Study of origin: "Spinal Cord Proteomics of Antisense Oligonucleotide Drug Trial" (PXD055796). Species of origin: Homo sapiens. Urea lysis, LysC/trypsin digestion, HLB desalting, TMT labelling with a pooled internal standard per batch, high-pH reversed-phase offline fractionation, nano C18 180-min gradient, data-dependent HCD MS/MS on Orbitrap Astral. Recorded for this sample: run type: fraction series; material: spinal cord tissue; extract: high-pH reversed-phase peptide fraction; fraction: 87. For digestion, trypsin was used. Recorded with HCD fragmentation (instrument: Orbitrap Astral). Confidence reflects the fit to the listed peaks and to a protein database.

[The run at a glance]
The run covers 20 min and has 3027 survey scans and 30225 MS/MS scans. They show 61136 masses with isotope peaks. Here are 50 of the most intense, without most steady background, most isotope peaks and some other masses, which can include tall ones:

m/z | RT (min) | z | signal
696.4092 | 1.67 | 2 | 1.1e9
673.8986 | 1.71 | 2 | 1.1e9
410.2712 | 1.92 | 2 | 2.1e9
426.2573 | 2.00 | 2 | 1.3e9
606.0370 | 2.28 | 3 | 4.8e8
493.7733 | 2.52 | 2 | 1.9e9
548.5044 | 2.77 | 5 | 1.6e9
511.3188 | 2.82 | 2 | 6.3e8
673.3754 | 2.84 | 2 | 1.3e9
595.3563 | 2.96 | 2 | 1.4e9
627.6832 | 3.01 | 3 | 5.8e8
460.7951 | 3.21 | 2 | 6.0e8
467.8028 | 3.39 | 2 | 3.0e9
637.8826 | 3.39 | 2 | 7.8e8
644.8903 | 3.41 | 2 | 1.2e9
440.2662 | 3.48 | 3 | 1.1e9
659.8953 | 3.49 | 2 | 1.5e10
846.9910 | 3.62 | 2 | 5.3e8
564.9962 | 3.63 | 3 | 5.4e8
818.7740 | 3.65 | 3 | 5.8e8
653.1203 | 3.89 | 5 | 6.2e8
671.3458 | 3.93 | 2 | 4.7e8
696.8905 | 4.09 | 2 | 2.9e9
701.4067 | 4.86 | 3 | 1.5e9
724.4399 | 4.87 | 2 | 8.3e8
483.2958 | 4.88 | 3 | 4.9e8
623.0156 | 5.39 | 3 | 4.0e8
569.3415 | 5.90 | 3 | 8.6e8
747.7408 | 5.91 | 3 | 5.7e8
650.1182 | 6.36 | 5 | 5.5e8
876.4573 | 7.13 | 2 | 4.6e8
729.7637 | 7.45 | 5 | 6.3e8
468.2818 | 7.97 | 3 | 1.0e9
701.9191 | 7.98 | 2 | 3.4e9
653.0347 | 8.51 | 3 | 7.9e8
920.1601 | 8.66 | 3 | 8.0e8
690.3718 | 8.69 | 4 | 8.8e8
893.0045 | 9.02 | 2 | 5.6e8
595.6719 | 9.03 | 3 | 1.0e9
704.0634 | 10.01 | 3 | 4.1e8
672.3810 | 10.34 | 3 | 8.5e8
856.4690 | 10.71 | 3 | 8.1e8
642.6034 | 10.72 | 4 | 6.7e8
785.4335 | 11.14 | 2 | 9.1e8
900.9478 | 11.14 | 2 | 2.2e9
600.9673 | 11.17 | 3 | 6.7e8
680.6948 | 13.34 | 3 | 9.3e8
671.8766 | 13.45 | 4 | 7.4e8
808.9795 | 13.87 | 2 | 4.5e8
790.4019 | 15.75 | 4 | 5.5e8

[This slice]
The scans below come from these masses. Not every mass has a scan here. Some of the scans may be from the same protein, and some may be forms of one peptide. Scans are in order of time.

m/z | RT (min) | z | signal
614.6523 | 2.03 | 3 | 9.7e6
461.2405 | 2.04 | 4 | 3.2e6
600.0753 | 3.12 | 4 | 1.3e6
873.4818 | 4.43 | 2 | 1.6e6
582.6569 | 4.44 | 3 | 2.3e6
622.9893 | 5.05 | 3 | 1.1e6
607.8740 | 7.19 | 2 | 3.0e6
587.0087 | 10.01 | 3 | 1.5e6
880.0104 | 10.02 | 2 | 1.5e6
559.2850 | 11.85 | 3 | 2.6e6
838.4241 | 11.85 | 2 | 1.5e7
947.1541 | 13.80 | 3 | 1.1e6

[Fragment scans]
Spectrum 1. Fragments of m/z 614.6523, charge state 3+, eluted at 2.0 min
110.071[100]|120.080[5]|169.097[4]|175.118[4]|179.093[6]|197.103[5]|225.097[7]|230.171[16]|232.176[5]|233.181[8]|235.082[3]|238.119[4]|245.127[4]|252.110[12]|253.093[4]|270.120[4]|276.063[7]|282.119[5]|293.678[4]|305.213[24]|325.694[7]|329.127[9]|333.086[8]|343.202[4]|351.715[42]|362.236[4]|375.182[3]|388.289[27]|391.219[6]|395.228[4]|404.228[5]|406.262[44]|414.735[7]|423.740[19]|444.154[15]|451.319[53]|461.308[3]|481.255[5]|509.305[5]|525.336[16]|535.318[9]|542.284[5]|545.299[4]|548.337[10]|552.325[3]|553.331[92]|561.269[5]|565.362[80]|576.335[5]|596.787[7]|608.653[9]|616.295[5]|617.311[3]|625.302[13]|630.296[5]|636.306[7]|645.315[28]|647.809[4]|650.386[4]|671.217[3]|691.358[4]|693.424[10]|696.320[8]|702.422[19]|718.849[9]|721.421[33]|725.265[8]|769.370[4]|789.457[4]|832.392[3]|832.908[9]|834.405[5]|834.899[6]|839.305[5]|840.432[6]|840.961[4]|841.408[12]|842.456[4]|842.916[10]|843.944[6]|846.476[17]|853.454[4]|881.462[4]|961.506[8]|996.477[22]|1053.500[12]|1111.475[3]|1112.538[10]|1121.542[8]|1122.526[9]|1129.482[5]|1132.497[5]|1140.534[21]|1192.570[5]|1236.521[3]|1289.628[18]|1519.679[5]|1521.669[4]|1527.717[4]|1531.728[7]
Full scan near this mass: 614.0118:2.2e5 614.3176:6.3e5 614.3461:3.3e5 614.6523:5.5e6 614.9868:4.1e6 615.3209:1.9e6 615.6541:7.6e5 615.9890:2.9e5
ID: [+304.2071]-TFPAC[+57.0215]DGSHNK[+304.2071], 99%
From: CDGSH iron-sulfur domain-containing protein 2 (CISD2, Q8N5K1)
Interpreted peaks: {"110.071": "imm(H)", "553.331": "b(2)", "565.362": "y(2)", "451.319": "y(1)", "406.262": "b(1)", "351.715": "y(3)^2", "721.421": "b(4)", "645.315": "y(9)^2", "305.213": "tag ion", "996.477": "b(6)", "1140.534": "b(8)", "702.422": "y(3)", "423.740": "y(5)^2", "1289.628": "y(9)", "846.476": "y(5)", "525.336": "a(2)", "444.154": "PAC[+57.0215]D internal", "252.110": "HN internal", "1053.500": "b(7)", "693.424": "a(4)", "548.337": "y(2)-17", "1112.538": "a(8)", "1122.526": "b(8)-18", "329.127": "PAC[+57.0215] internal", "535.318": "b(2)-18", "608.653": "p-18^3", "718.849": "y(10)^2", "961.506": "y(6)", "333.086": "C[+57.0215]DG internal", "696.320": "b(10)^2", "1121.542": "y(7)", "414.735": "y(5)-18^2", "596.787": "y(8)^2", "225.097": "SH internal", "276.063": "C[+57.0215]D internal", "636.306": "y(9)-18^2", "1192.570": "y(8)", "282.119": "GSH internal", "481.255": "y(6)^2", "561.269": "y(7)^2", "630.296": "b(9)-18^2", "120.080": "imm(F)", "197.103": "SH-28 internal", "789.457": "y(4)", "395.228": "y(4)^2", "245.127": "FP internal", "650.386": "b(3)", "343.202": "y(3)-17^2", "169.097": "PA internal"}

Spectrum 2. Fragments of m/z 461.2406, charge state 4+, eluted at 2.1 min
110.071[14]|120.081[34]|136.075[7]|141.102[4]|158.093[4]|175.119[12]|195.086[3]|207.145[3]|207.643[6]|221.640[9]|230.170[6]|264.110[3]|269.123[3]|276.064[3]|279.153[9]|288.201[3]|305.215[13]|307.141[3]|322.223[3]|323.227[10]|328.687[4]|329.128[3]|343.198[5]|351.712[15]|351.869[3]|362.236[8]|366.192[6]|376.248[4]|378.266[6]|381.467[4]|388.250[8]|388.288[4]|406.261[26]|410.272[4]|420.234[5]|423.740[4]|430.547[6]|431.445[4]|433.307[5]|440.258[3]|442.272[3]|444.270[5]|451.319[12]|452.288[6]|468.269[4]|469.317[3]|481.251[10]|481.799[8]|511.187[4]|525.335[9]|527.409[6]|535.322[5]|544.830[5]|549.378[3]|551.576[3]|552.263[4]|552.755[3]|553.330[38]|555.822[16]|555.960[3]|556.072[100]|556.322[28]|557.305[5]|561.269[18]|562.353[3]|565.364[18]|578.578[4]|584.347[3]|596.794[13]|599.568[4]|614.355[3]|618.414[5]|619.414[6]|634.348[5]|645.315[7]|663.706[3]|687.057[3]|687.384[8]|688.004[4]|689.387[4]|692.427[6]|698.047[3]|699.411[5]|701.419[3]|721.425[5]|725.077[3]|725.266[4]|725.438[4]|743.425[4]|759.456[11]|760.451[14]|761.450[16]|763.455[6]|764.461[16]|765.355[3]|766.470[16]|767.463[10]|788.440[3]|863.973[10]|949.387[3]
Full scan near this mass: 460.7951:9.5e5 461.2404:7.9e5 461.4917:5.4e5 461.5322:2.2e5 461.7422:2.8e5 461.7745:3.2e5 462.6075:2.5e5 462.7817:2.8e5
Same neutral mass as scan 1, in a different charge state and at about the same time. Shared peaks include scan 1's y(1), y(2), y(3)^2, y(5)^2, y(6)^2, y(7)^2, y(8)^2 and y(9)^2.
ID: [+304.2071]-TFPAC[+57.0215]DGSHNK[+304.2071], 99%
From: CDGSH iron-sulfur domain-containing protein 2 (CISD2, Q8N5K1)
Interpreted peaks: {"553.330": "b(2)", "120.081": "imm(F)", "406.261": "b(1)", "561.269": "y(7)^2", "565.364": "y(2)", "351.712": "y(3)^2", "110.071": "imm(H)", "596.794": "y(8)^2", "305.215": "tag ion", "451.319": "y(1)", "481.251": "y(6)^2", "525.335": "a(2)", "645.315": "y(9)^2", "430.547": "y(9)^3", "378.266": "a(1)", "721.425": "b(4)", "535.322": "b(2)-18", "343.198": "y(3)-17^2", "433.307": "y(1)-18", "423.740": "y(5)^2", "552.263": "y(7)-18^2", "552.755": "y(7)-17^2", "329.128": "PAC[+57.0215] internal"}

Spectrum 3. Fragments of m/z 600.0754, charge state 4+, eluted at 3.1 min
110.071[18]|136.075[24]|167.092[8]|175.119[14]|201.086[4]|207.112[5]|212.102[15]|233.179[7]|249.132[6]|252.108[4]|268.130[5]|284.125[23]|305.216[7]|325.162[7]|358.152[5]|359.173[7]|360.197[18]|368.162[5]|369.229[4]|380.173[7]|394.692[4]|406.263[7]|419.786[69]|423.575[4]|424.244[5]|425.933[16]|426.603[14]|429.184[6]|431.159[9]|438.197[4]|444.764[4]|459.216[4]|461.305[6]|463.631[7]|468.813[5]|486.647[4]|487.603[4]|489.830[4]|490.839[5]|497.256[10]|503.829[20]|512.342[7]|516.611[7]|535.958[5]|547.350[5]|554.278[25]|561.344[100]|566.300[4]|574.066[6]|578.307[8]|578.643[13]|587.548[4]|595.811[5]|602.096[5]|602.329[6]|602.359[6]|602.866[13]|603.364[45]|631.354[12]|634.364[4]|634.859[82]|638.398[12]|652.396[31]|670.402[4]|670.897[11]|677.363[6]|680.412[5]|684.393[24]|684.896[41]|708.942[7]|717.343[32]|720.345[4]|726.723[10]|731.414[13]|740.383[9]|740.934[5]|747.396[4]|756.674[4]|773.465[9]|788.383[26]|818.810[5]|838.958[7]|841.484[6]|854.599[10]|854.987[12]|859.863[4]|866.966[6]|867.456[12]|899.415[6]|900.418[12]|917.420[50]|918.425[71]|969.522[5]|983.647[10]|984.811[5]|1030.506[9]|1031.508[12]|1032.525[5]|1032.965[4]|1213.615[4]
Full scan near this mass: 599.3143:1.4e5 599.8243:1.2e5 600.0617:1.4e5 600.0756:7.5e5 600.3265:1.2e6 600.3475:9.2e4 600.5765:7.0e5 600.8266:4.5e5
ID: [+304.2071]-TK[+304.2071]PADM[+15.9949]VIEAYGHGQR, 99%
From: Pyridoxal phosphate homeostasis protein (PLPBP, O94903)
Interpreted peaks: {"561.344": "b(5)^2", "634.859": "b(6)^2", "419.786": "b(2)^2", "917.420": "y(8)", "717.343": "y(6)", "788.383": "y(7)", "554.278": "y(5)", "136.075": "imm(Y)", "684.393": "b(7)^2", "284.125": "PAD internal", "503.829": "b(4)^2", "110.071": "imm(H)", "360.197": "y(3)", "175.119": "y(1)", "497.256": "y(4)", "431.159": "PADM[+15.9949] internal", "1030.506": "y(9)", "406.263": "b(1)", "359.173": "y(6)^2", "899.415": "y(8)-18", "429.184": "AYGH internal", "249.132": "y(4)^2", "358.152": "YGH internal", "740.934": "b(8)^2", "595.811": "p-17^4", "459.216": "y(8)^2", "252.108": "GHG internal", "201.086": "EA internal", "394.692": "y(7)^2"}

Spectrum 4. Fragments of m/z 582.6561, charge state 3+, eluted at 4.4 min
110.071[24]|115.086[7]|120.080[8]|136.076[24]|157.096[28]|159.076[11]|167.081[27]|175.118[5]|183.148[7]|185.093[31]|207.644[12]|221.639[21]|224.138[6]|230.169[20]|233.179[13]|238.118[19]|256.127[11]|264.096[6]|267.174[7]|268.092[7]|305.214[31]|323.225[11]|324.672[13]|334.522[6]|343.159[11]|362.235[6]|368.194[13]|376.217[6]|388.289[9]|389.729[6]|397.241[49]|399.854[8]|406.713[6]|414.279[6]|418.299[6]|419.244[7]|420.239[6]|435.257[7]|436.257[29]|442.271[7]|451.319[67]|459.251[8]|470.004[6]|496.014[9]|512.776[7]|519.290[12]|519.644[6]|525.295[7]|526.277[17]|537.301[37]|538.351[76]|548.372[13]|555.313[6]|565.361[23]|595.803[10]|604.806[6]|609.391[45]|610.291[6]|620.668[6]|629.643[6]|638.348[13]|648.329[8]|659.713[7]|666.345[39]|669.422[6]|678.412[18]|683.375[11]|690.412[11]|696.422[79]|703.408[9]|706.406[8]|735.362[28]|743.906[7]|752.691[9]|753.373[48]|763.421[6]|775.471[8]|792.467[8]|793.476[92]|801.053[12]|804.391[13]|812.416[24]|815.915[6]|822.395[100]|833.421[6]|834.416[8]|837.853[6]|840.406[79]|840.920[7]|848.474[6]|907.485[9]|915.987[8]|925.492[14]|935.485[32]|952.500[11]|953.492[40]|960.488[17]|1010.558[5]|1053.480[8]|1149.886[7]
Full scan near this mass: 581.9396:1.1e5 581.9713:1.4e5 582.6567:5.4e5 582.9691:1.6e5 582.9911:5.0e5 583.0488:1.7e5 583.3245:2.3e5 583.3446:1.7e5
ID: [+304.2071]-MTESSLPSASK[+304.2071], 99%
From: Myosin-11 (MYH11, P35749)
Interpreted peaks: {"822.395": "b(5)-18", "793.476": "y(5)", "696.422": "y(4)", "840.406": "b(5)", "538.351": "y(2)", "451.319": "y(1)", "397.241": "y(5)^2", "753.373": "b(4)", "609.391": "y(3)", "953.492": "b(6)", "666.345": "b(3)", "537.301": "b(2)", "935.485": "b(6)-18", "185.093": "PS internal", "305.214": "tag ion", "436.257": "b(1)", "157.096": "PS-28 internal", "735.362": "b(4)-18", "167.081": "PS-18 internal", "812.416": "a(5)", "238.118": "PSA-18 internal", "678.412": "y(4)-18", "925.492": "a(6)", "638.348": "a(3)", "519.290": "b(2)-18", "343.159": "PSAS internal", "256.127": "PSA internal", "159.076": "SA internal", "648.329": "b(3)-18", "775.471": "y(5)-18"}

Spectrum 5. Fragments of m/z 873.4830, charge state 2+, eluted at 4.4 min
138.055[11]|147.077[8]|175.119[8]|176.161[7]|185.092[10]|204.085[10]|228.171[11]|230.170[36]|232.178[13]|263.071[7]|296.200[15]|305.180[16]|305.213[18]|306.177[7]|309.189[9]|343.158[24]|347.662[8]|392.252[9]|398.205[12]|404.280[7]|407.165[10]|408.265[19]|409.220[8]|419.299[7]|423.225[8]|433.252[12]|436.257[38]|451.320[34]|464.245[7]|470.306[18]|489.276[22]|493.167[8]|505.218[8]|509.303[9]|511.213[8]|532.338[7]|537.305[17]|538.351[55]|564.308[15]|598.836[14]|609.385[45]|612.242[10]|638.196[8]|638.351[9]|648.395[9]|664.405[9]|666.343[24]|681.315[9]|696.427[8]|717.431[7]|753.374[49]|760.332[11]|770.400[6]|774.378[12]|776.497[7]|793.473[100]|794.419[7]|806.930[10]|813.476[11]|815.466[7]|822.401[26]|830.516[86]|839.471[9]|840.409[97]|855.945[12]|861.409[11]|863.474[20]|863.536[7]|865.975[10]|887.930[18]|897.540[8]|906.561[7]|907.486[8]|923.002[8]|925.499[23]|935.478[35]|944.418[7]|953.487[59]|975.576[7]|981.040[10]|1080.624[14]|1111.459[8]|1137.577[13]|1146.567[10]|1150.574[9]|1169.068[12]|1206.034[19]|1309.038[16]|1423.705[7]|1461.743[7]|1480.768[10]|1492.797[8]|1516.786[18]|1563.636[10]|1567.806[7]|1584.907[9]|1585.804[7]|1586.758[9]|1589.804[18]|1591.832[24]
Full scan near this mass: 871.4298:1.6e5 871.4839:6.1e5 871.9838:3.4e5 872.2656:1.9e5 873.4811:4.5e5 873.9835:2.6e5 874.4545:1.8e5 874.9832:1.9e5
Same neutral mass as scan 4, at another charge and at about the same time. Shared peaks include that scan's b(4), b(5), b(6), y(1), y(2), y(3), y(4) and y(5).
ID: [+304.2071]-MTESSLPSASK[+304.2071], 99%
From: Myosin-11 (MYH11, P35749)
Interpreted peaks: {"793.473": "y(5)", "840.409": "b(5)", "953.487": "b(6)", "538.351": "y(2)", "753.374": "b(4)", "609.385": "y(3)", "436.257": "b(1)", "935.478": "b(6)-18", "451.320": "y(1)", "822.401": "b(5)-18", "666.343": "b(3)", "343.158": "PSAS internal", "925.499": "a(6)", "408.265": "a(1)", "305.213": "tag ion", "537.305": "b(2)", "1080.624": "y(8)", "1137.577": "b(8)", "185.092": "PS internal", "638.351": "a(3)", "509.303": "a(2)", "696.427": "y(4)", "906.561": "y(6)", "975.576": "y(7)-18"}

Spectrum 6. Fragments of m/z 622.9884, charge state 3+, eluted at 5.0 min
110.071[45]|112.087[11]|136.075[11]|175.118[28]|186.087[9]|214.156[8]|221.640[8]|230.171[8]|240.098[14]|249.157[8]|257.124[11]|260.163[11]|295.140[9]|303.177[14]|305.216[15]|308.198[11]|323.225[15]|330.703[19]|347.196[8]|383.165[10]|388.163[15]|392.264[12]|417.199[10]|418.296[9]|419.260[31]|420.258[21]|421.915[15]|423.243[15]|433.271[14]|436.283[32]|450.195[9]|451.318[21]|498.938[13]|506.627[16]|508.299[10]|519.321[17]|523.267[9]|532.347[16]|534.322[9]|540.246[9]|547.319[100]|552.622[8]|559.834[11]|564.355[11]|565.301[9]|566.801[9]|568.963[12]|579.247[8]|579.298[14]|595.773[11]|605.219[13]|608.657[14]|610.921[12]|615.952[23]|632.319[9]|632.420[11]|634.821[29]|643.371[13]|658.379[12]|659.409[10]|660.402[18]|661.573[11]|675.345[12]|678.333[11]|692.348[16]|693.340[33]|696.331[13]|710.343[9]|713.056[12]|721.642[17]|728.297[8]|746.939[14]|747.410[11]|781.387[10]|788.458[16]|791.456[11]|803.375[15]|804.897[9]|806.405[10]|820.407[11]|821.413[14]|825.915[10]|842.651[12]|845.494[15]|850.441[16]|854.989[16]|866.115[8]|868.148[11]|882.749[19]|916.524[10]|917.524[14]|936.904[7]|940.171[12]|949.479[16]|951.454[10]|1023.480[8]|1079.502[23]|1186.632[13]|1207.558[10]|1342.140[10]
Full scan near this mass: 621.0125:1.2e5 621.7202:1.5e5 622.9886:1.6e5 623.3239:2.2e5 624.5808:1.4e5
ID: [+304.2071]-NQLQGAMQQFNQR, 99%
From: NEDD4-like E3 ubiquitin-protein ligase WWP1 (WWP1, Q9H0M0)
Interpreted peaks: {"547.319": "b(2)", "419.260": "b(1)", "175.118": "y(1)", "1079.502": "y(9)", "660.402": "b(3)", "519.321": "a(2)", "788.458": "b(4)", "692.348": "y(5)", "845.494": "b(5)", "305.216": "tag ion", "388.163": "MQQ internal", "803.375": "y(6)-17", "303.177": "y(2)", "643.371": "b(3)-17", "112.087": "imm(R-17)", "595.773": "y(10)-17^2", "820.407": "y(6)", "257.124": "QGA internal", "1207.558": "y(10)", "951.454": "y(7)", "916.524": "b(6)", "540.246": "y(9)^2"}

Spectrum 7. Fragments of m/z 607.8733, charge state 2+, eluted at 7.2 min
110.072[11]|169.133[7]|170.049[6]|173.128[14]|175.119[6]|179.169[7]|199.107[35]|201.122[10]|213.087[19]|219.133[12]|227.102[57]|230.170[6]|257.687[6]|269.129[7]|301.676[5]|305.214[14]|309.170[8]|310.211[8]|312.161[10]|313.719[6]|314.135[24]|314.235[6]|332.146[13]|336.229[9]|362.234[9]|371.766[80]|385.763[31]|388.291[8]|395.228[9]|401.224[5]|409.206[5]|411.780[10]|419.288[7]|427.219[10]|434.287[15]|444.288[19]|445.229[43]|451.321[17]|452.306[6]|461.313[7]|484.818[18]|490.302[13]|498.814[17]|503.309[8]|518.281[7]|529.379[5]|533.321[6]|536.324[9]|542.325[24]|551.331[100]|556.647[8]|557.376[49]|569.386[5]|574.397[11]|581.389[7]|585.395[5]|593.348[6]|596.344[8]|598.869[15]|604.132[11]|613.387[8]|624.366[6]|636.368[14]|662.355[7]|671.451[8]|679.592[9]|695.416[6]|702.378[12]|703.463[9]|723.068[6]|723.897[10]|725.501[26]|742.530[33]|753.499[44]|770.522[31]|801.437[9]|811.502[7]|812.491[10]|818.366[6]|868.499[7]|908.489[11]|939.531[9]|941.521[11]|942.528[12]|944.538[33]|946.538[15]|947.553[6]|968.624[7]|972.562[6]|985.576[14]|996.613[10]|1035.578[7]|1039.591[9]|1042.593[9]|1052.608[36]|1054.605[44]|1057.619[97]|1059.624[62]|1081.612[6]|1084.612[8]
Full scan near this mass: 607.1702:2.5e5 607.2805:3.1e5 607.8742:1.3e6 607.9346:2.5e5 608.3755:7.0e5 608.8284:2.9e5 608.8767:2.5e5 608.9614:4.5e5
ID: [+304.2071]-RLPVPESI, 99%
From: CDGSH iron-sulfur domain-containing protein 2 (CISD2, Q8N5K1)
Interpreted peaks: {"557.376": "b(2)-17", "753.499": "b(4)-17", "445.229": "y(4)", "770.522": "b(4)", "385.763": "b(4)^2", "314.135": "PES internal", "542.325": "b(7)^2", "498.814": "b(6)^2", "598.869": "p-18^2", "434.287": "b(5)^2", "305.214": "tag ion", "490.302": "b(6)-17^2", "219.133": "y(2)", "574.397": "b(2)", "996.613": "b(6)", "427.219": "y(4)-18", "201.122": "y(2)-18", "671.451": "b(3)", "310.211": "LPV internal", "968.624": "a(6)", "461.313": "b(1)", "533.321": "b(7)-18^2"}

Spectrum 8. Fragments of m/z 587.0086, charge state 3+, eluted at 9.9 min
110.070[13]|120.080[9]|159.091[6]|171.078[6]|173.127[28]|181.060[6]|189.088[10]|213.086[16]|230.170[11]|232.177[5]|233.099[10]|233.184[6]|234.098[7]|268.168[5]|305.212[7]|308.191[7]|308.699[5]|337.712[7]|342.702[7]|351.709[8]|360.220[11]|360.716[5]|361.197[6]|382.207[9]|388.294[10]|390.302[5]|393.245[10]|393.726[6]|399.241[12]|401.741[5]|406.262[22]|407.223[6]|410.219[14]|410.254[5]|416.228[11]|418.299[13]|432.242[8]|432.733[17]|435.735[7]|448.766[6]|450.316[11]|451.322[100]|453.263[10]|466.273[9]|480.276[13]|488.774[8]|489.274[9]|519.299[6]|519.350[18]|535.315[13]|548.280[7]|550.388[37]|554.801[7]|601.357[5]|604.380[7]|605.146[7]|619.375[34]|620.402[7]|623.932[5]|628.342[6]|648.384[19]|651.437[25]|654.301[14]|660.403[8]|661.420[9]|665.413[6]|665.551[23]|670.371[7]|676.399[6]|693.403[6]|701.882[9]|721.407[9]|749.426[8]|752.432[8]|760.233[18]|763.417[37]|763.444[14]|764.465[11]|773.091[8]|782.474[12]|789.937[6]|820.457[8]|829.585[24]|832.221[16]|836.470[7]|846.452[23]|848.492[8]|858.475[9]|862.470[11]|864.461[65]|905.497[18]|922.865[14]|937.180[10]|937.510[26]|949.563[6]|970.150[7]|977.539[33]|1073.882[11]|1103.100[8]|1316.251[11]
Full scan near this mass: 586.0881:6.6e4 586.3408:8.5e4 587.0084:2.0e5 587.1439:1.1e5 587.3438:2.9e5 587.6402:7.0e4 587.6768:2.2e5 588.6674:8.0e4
ID: [+304.2071]-TIEDTLMTVK[+304.2071], 99%
From: Arfaptin-1 (ARFIP1, P53367)
Interpreted peaks: {"451.322": "y(1)", "864.461": "b(5)", "763.417": "b(4)", "550.388": "y(2)", "977.539": "b(6)", "651.437": "y(3)", "846.452": "b(5)-18", "406.262": "b(1)", "648.384": "b(3)", "519.350": "b(2)", "782.474": "y(4)", "764.465": "y(4)-18", "305.212": "tag ion", "620.402": "a(3)", "836.470": "a(5)"}

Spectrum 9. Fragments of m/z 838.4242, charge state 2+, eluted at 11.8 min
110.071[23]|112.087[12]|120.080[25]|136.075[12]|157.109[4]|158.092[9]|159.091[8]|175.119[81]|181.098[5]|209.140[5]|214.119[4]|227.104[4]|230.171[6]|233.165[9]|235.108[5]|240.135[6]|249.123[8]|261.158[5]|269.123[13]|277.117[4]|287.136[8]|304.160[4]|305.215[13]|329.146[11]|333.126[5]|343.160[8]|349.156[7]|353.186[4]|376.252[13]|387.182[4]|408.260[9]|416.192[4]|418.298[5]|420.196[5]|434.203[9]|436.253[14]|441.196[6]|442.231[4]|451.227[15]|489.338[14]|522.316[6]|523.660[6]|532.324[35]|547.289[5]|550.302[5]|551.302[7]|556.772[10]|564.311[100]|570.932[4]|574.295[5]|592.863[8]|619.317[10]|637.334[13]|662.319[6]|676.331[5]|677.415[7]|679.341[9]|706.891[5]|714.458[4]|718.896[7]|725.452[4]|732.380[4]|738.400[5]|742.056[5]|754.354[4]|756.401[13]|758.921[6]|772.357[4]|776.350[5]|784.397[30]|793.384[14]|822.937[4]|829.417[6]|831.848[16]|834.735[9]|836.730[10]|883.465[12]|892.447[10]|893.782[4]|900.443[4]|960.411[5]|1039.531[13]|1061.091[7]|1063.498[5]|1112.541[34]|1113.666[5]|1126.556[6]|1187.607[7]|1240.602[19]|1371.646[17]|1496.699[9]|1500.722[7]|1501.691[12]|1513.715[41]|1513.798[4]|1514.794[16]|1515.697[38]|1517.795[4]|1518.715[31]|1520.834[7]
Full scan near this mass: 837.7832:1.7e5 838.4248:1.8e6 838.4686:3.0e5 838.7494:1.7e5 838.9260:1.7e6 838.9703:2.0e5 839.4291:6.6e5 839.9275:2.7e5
ID: [+304.2071]-MNSFVNDIFER, 99%
From: Histone H2B type 3-B (H2BC26, Q8N257) (or a close relative)
Interpreted peaks: {"564.311": "y(4)", "175.119": "y(1)", "1112.541": "b(7)", "784.397": "b(4)", "120.080": "imm(F)", "1240.602": "y(10)", "451.227": "y(3)", "793.384": "y(6)", "436.253": "b(1)", "305.215": "tag ion", "1039.531": "y(8)", "756.401": "a(4)", "637.334": "b(3)", "883.465": "b(5)", "112.087": "imm(R-17)", "329.146": "VND internal", "892.447": "y(7)", "619.317": "b(3)-18", "408.260": "a(1)", "434.203": "y(3)-17", "158.092": "y(1)-17", "679.341": "y(5)", "233.165": "IF-28 internal", "287.136": "y(2)-17", "249.123": "FE-28 internal", "343.160": "NDI internal", "1126.556": "y(9)", "662.319": "y(5)-17", "829.417": "p-18^2", "550.302": "b(2)", "261.158": "IF internal", "235.108": "SF internal", "776.350": "y(6)-17", "547.289": "y(4)-17", "277.117": "FE internal", "304.160": "y(2)", "157.109": "y(1)-18", "442.231": "VNDI internal", "214.119": "VN internal"}

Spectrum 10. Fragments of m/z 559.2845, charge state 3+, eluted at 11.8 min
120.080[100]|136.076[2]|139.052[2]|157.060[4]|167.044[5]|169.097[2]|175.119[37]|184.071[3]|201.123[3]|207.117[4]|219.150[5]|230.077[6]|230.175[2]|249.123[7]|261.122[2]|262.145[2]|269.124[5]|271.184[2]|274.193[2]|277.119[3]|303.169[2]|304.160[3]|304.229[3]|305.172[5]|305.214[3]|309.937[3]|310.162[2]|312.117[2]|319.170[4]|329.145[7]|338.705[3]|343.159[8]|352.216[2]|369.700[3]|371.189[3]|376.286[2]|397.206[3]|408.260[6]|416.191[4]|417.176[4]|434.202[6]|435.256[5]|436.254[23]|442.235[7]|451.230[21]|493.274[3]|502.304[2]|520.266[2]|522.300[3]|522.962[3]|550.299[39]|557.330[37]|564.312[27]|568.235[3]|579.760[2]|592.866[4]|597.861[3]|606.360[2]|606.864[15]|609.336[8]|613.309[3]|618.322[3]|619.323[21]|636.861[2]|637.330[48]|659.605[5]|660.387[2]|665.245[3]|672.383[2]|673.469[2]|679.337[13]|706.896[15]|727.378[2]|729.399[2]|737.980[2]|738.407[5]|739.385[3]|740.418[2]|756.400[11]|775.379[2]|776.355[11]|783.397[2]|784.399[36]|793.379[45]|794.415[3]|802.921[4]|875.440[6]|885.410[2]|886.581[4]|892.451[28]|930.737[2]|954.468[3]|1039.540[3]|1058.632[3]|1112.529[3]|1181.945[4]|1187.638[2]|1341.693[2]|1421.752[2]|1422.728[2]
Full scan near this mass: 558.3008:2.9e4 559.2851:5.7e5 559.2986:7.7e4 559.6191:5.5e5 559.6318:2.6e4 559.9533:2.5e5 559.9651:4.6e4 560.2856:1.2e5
The same neutral mass as scan 9, at another charge and at about the same time. Recurring here: that scan's b(7), y(1), y(2), y(3), y(4), y(5), y(6) and y(7).
ID: [+304.2071]-MNSFVNDIFER, 99%
From: Histone H2B type 3-B (H2BC26, Q8N257) (or a close relative)
Interpreted peaks: {"120.080": "imm(F)", "637.330": "b(3)", "793.379": "y(6)", "550.299": "b(2)", "175.119": "y(1)", "784.399": "b(4)", "892.451": "y(7)", "564.312": "y(4)", "436.254": "b(1)", "451.230": "y(3)", "619.323": "b(3)-18", "679.337": "y(5)", "756.400": "a(4)", "776.355": "y(6)-17", "343.159": "NDI internal", "609.336": "a(3)", "249.123": "FE-28 internal", "329.145": "VND internal", "230.077": "ND internal", "434.202": "y(3)-17", "408.260": "a(1)", "277.119": "FE internal", "522.300": "a(2)", "304.160": "y(2)", "305.214": "tag ion", "1112.529": "b(7)", "775.379": "y(6)-18", "520.266": "y(8)^2"}

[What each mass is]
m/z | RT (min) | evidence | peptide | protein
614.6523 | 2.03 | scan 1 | [+304.2071]-TFPAC[+57.0215]DGSHNK[+304.2071] | CISD2
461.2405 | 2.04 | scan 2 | [+304.2071]-TFPAC[+57.0215]DGSHNK[+304.2071] | CISD2
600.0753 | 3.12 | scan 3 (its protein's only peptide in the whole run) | [+304.2071]-TK[+304.2071]PADM[+15.9949]VIEAYGHGQR | PLPBP (rests on one peptide)
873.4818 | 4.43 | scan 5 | [+304.2071]-MTESSLPSASK[+304.2071] | MYH11
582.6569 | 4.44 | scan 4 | [+304.2071]-MTESSLPSASK[+304.2071] | MYH11
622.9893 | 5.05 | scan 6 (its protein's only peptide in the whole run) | [+304.2071]-NQLQGAMQQFNQR | WWP1 (rests on one peptide)
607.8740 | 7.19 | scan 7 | [+304.2071]-RLPVPESI | CISD2
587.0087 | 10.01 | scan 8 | [+304.2071]-TIEDTLMTVK[+304.2071] | ARFIP1
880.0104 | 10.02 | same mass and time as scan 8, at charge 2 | [+304.2071]-TIEDTLMTVK[+304.2071] | ARFIP1
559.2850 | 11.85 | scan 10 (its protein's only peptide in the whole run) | [+304.2071]-MNSFVNDIFER | H2BC26 (or a close relative) (rests on one peptide)
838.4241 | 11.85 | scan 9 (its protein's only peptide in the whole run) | [+304.2071]-MNSFVNDIFER | H2BC26 (or a close relative) (rests on one peptide)
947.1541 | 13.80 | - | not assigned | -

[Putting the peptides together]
- Scans 1, 2 and 7: 2 peptides of CDGSH iron-sulfur domain-containing protein 2 (CISD2, Q8N5K1). These scans cover residues 20-27 and 106-116 of its 135 residues.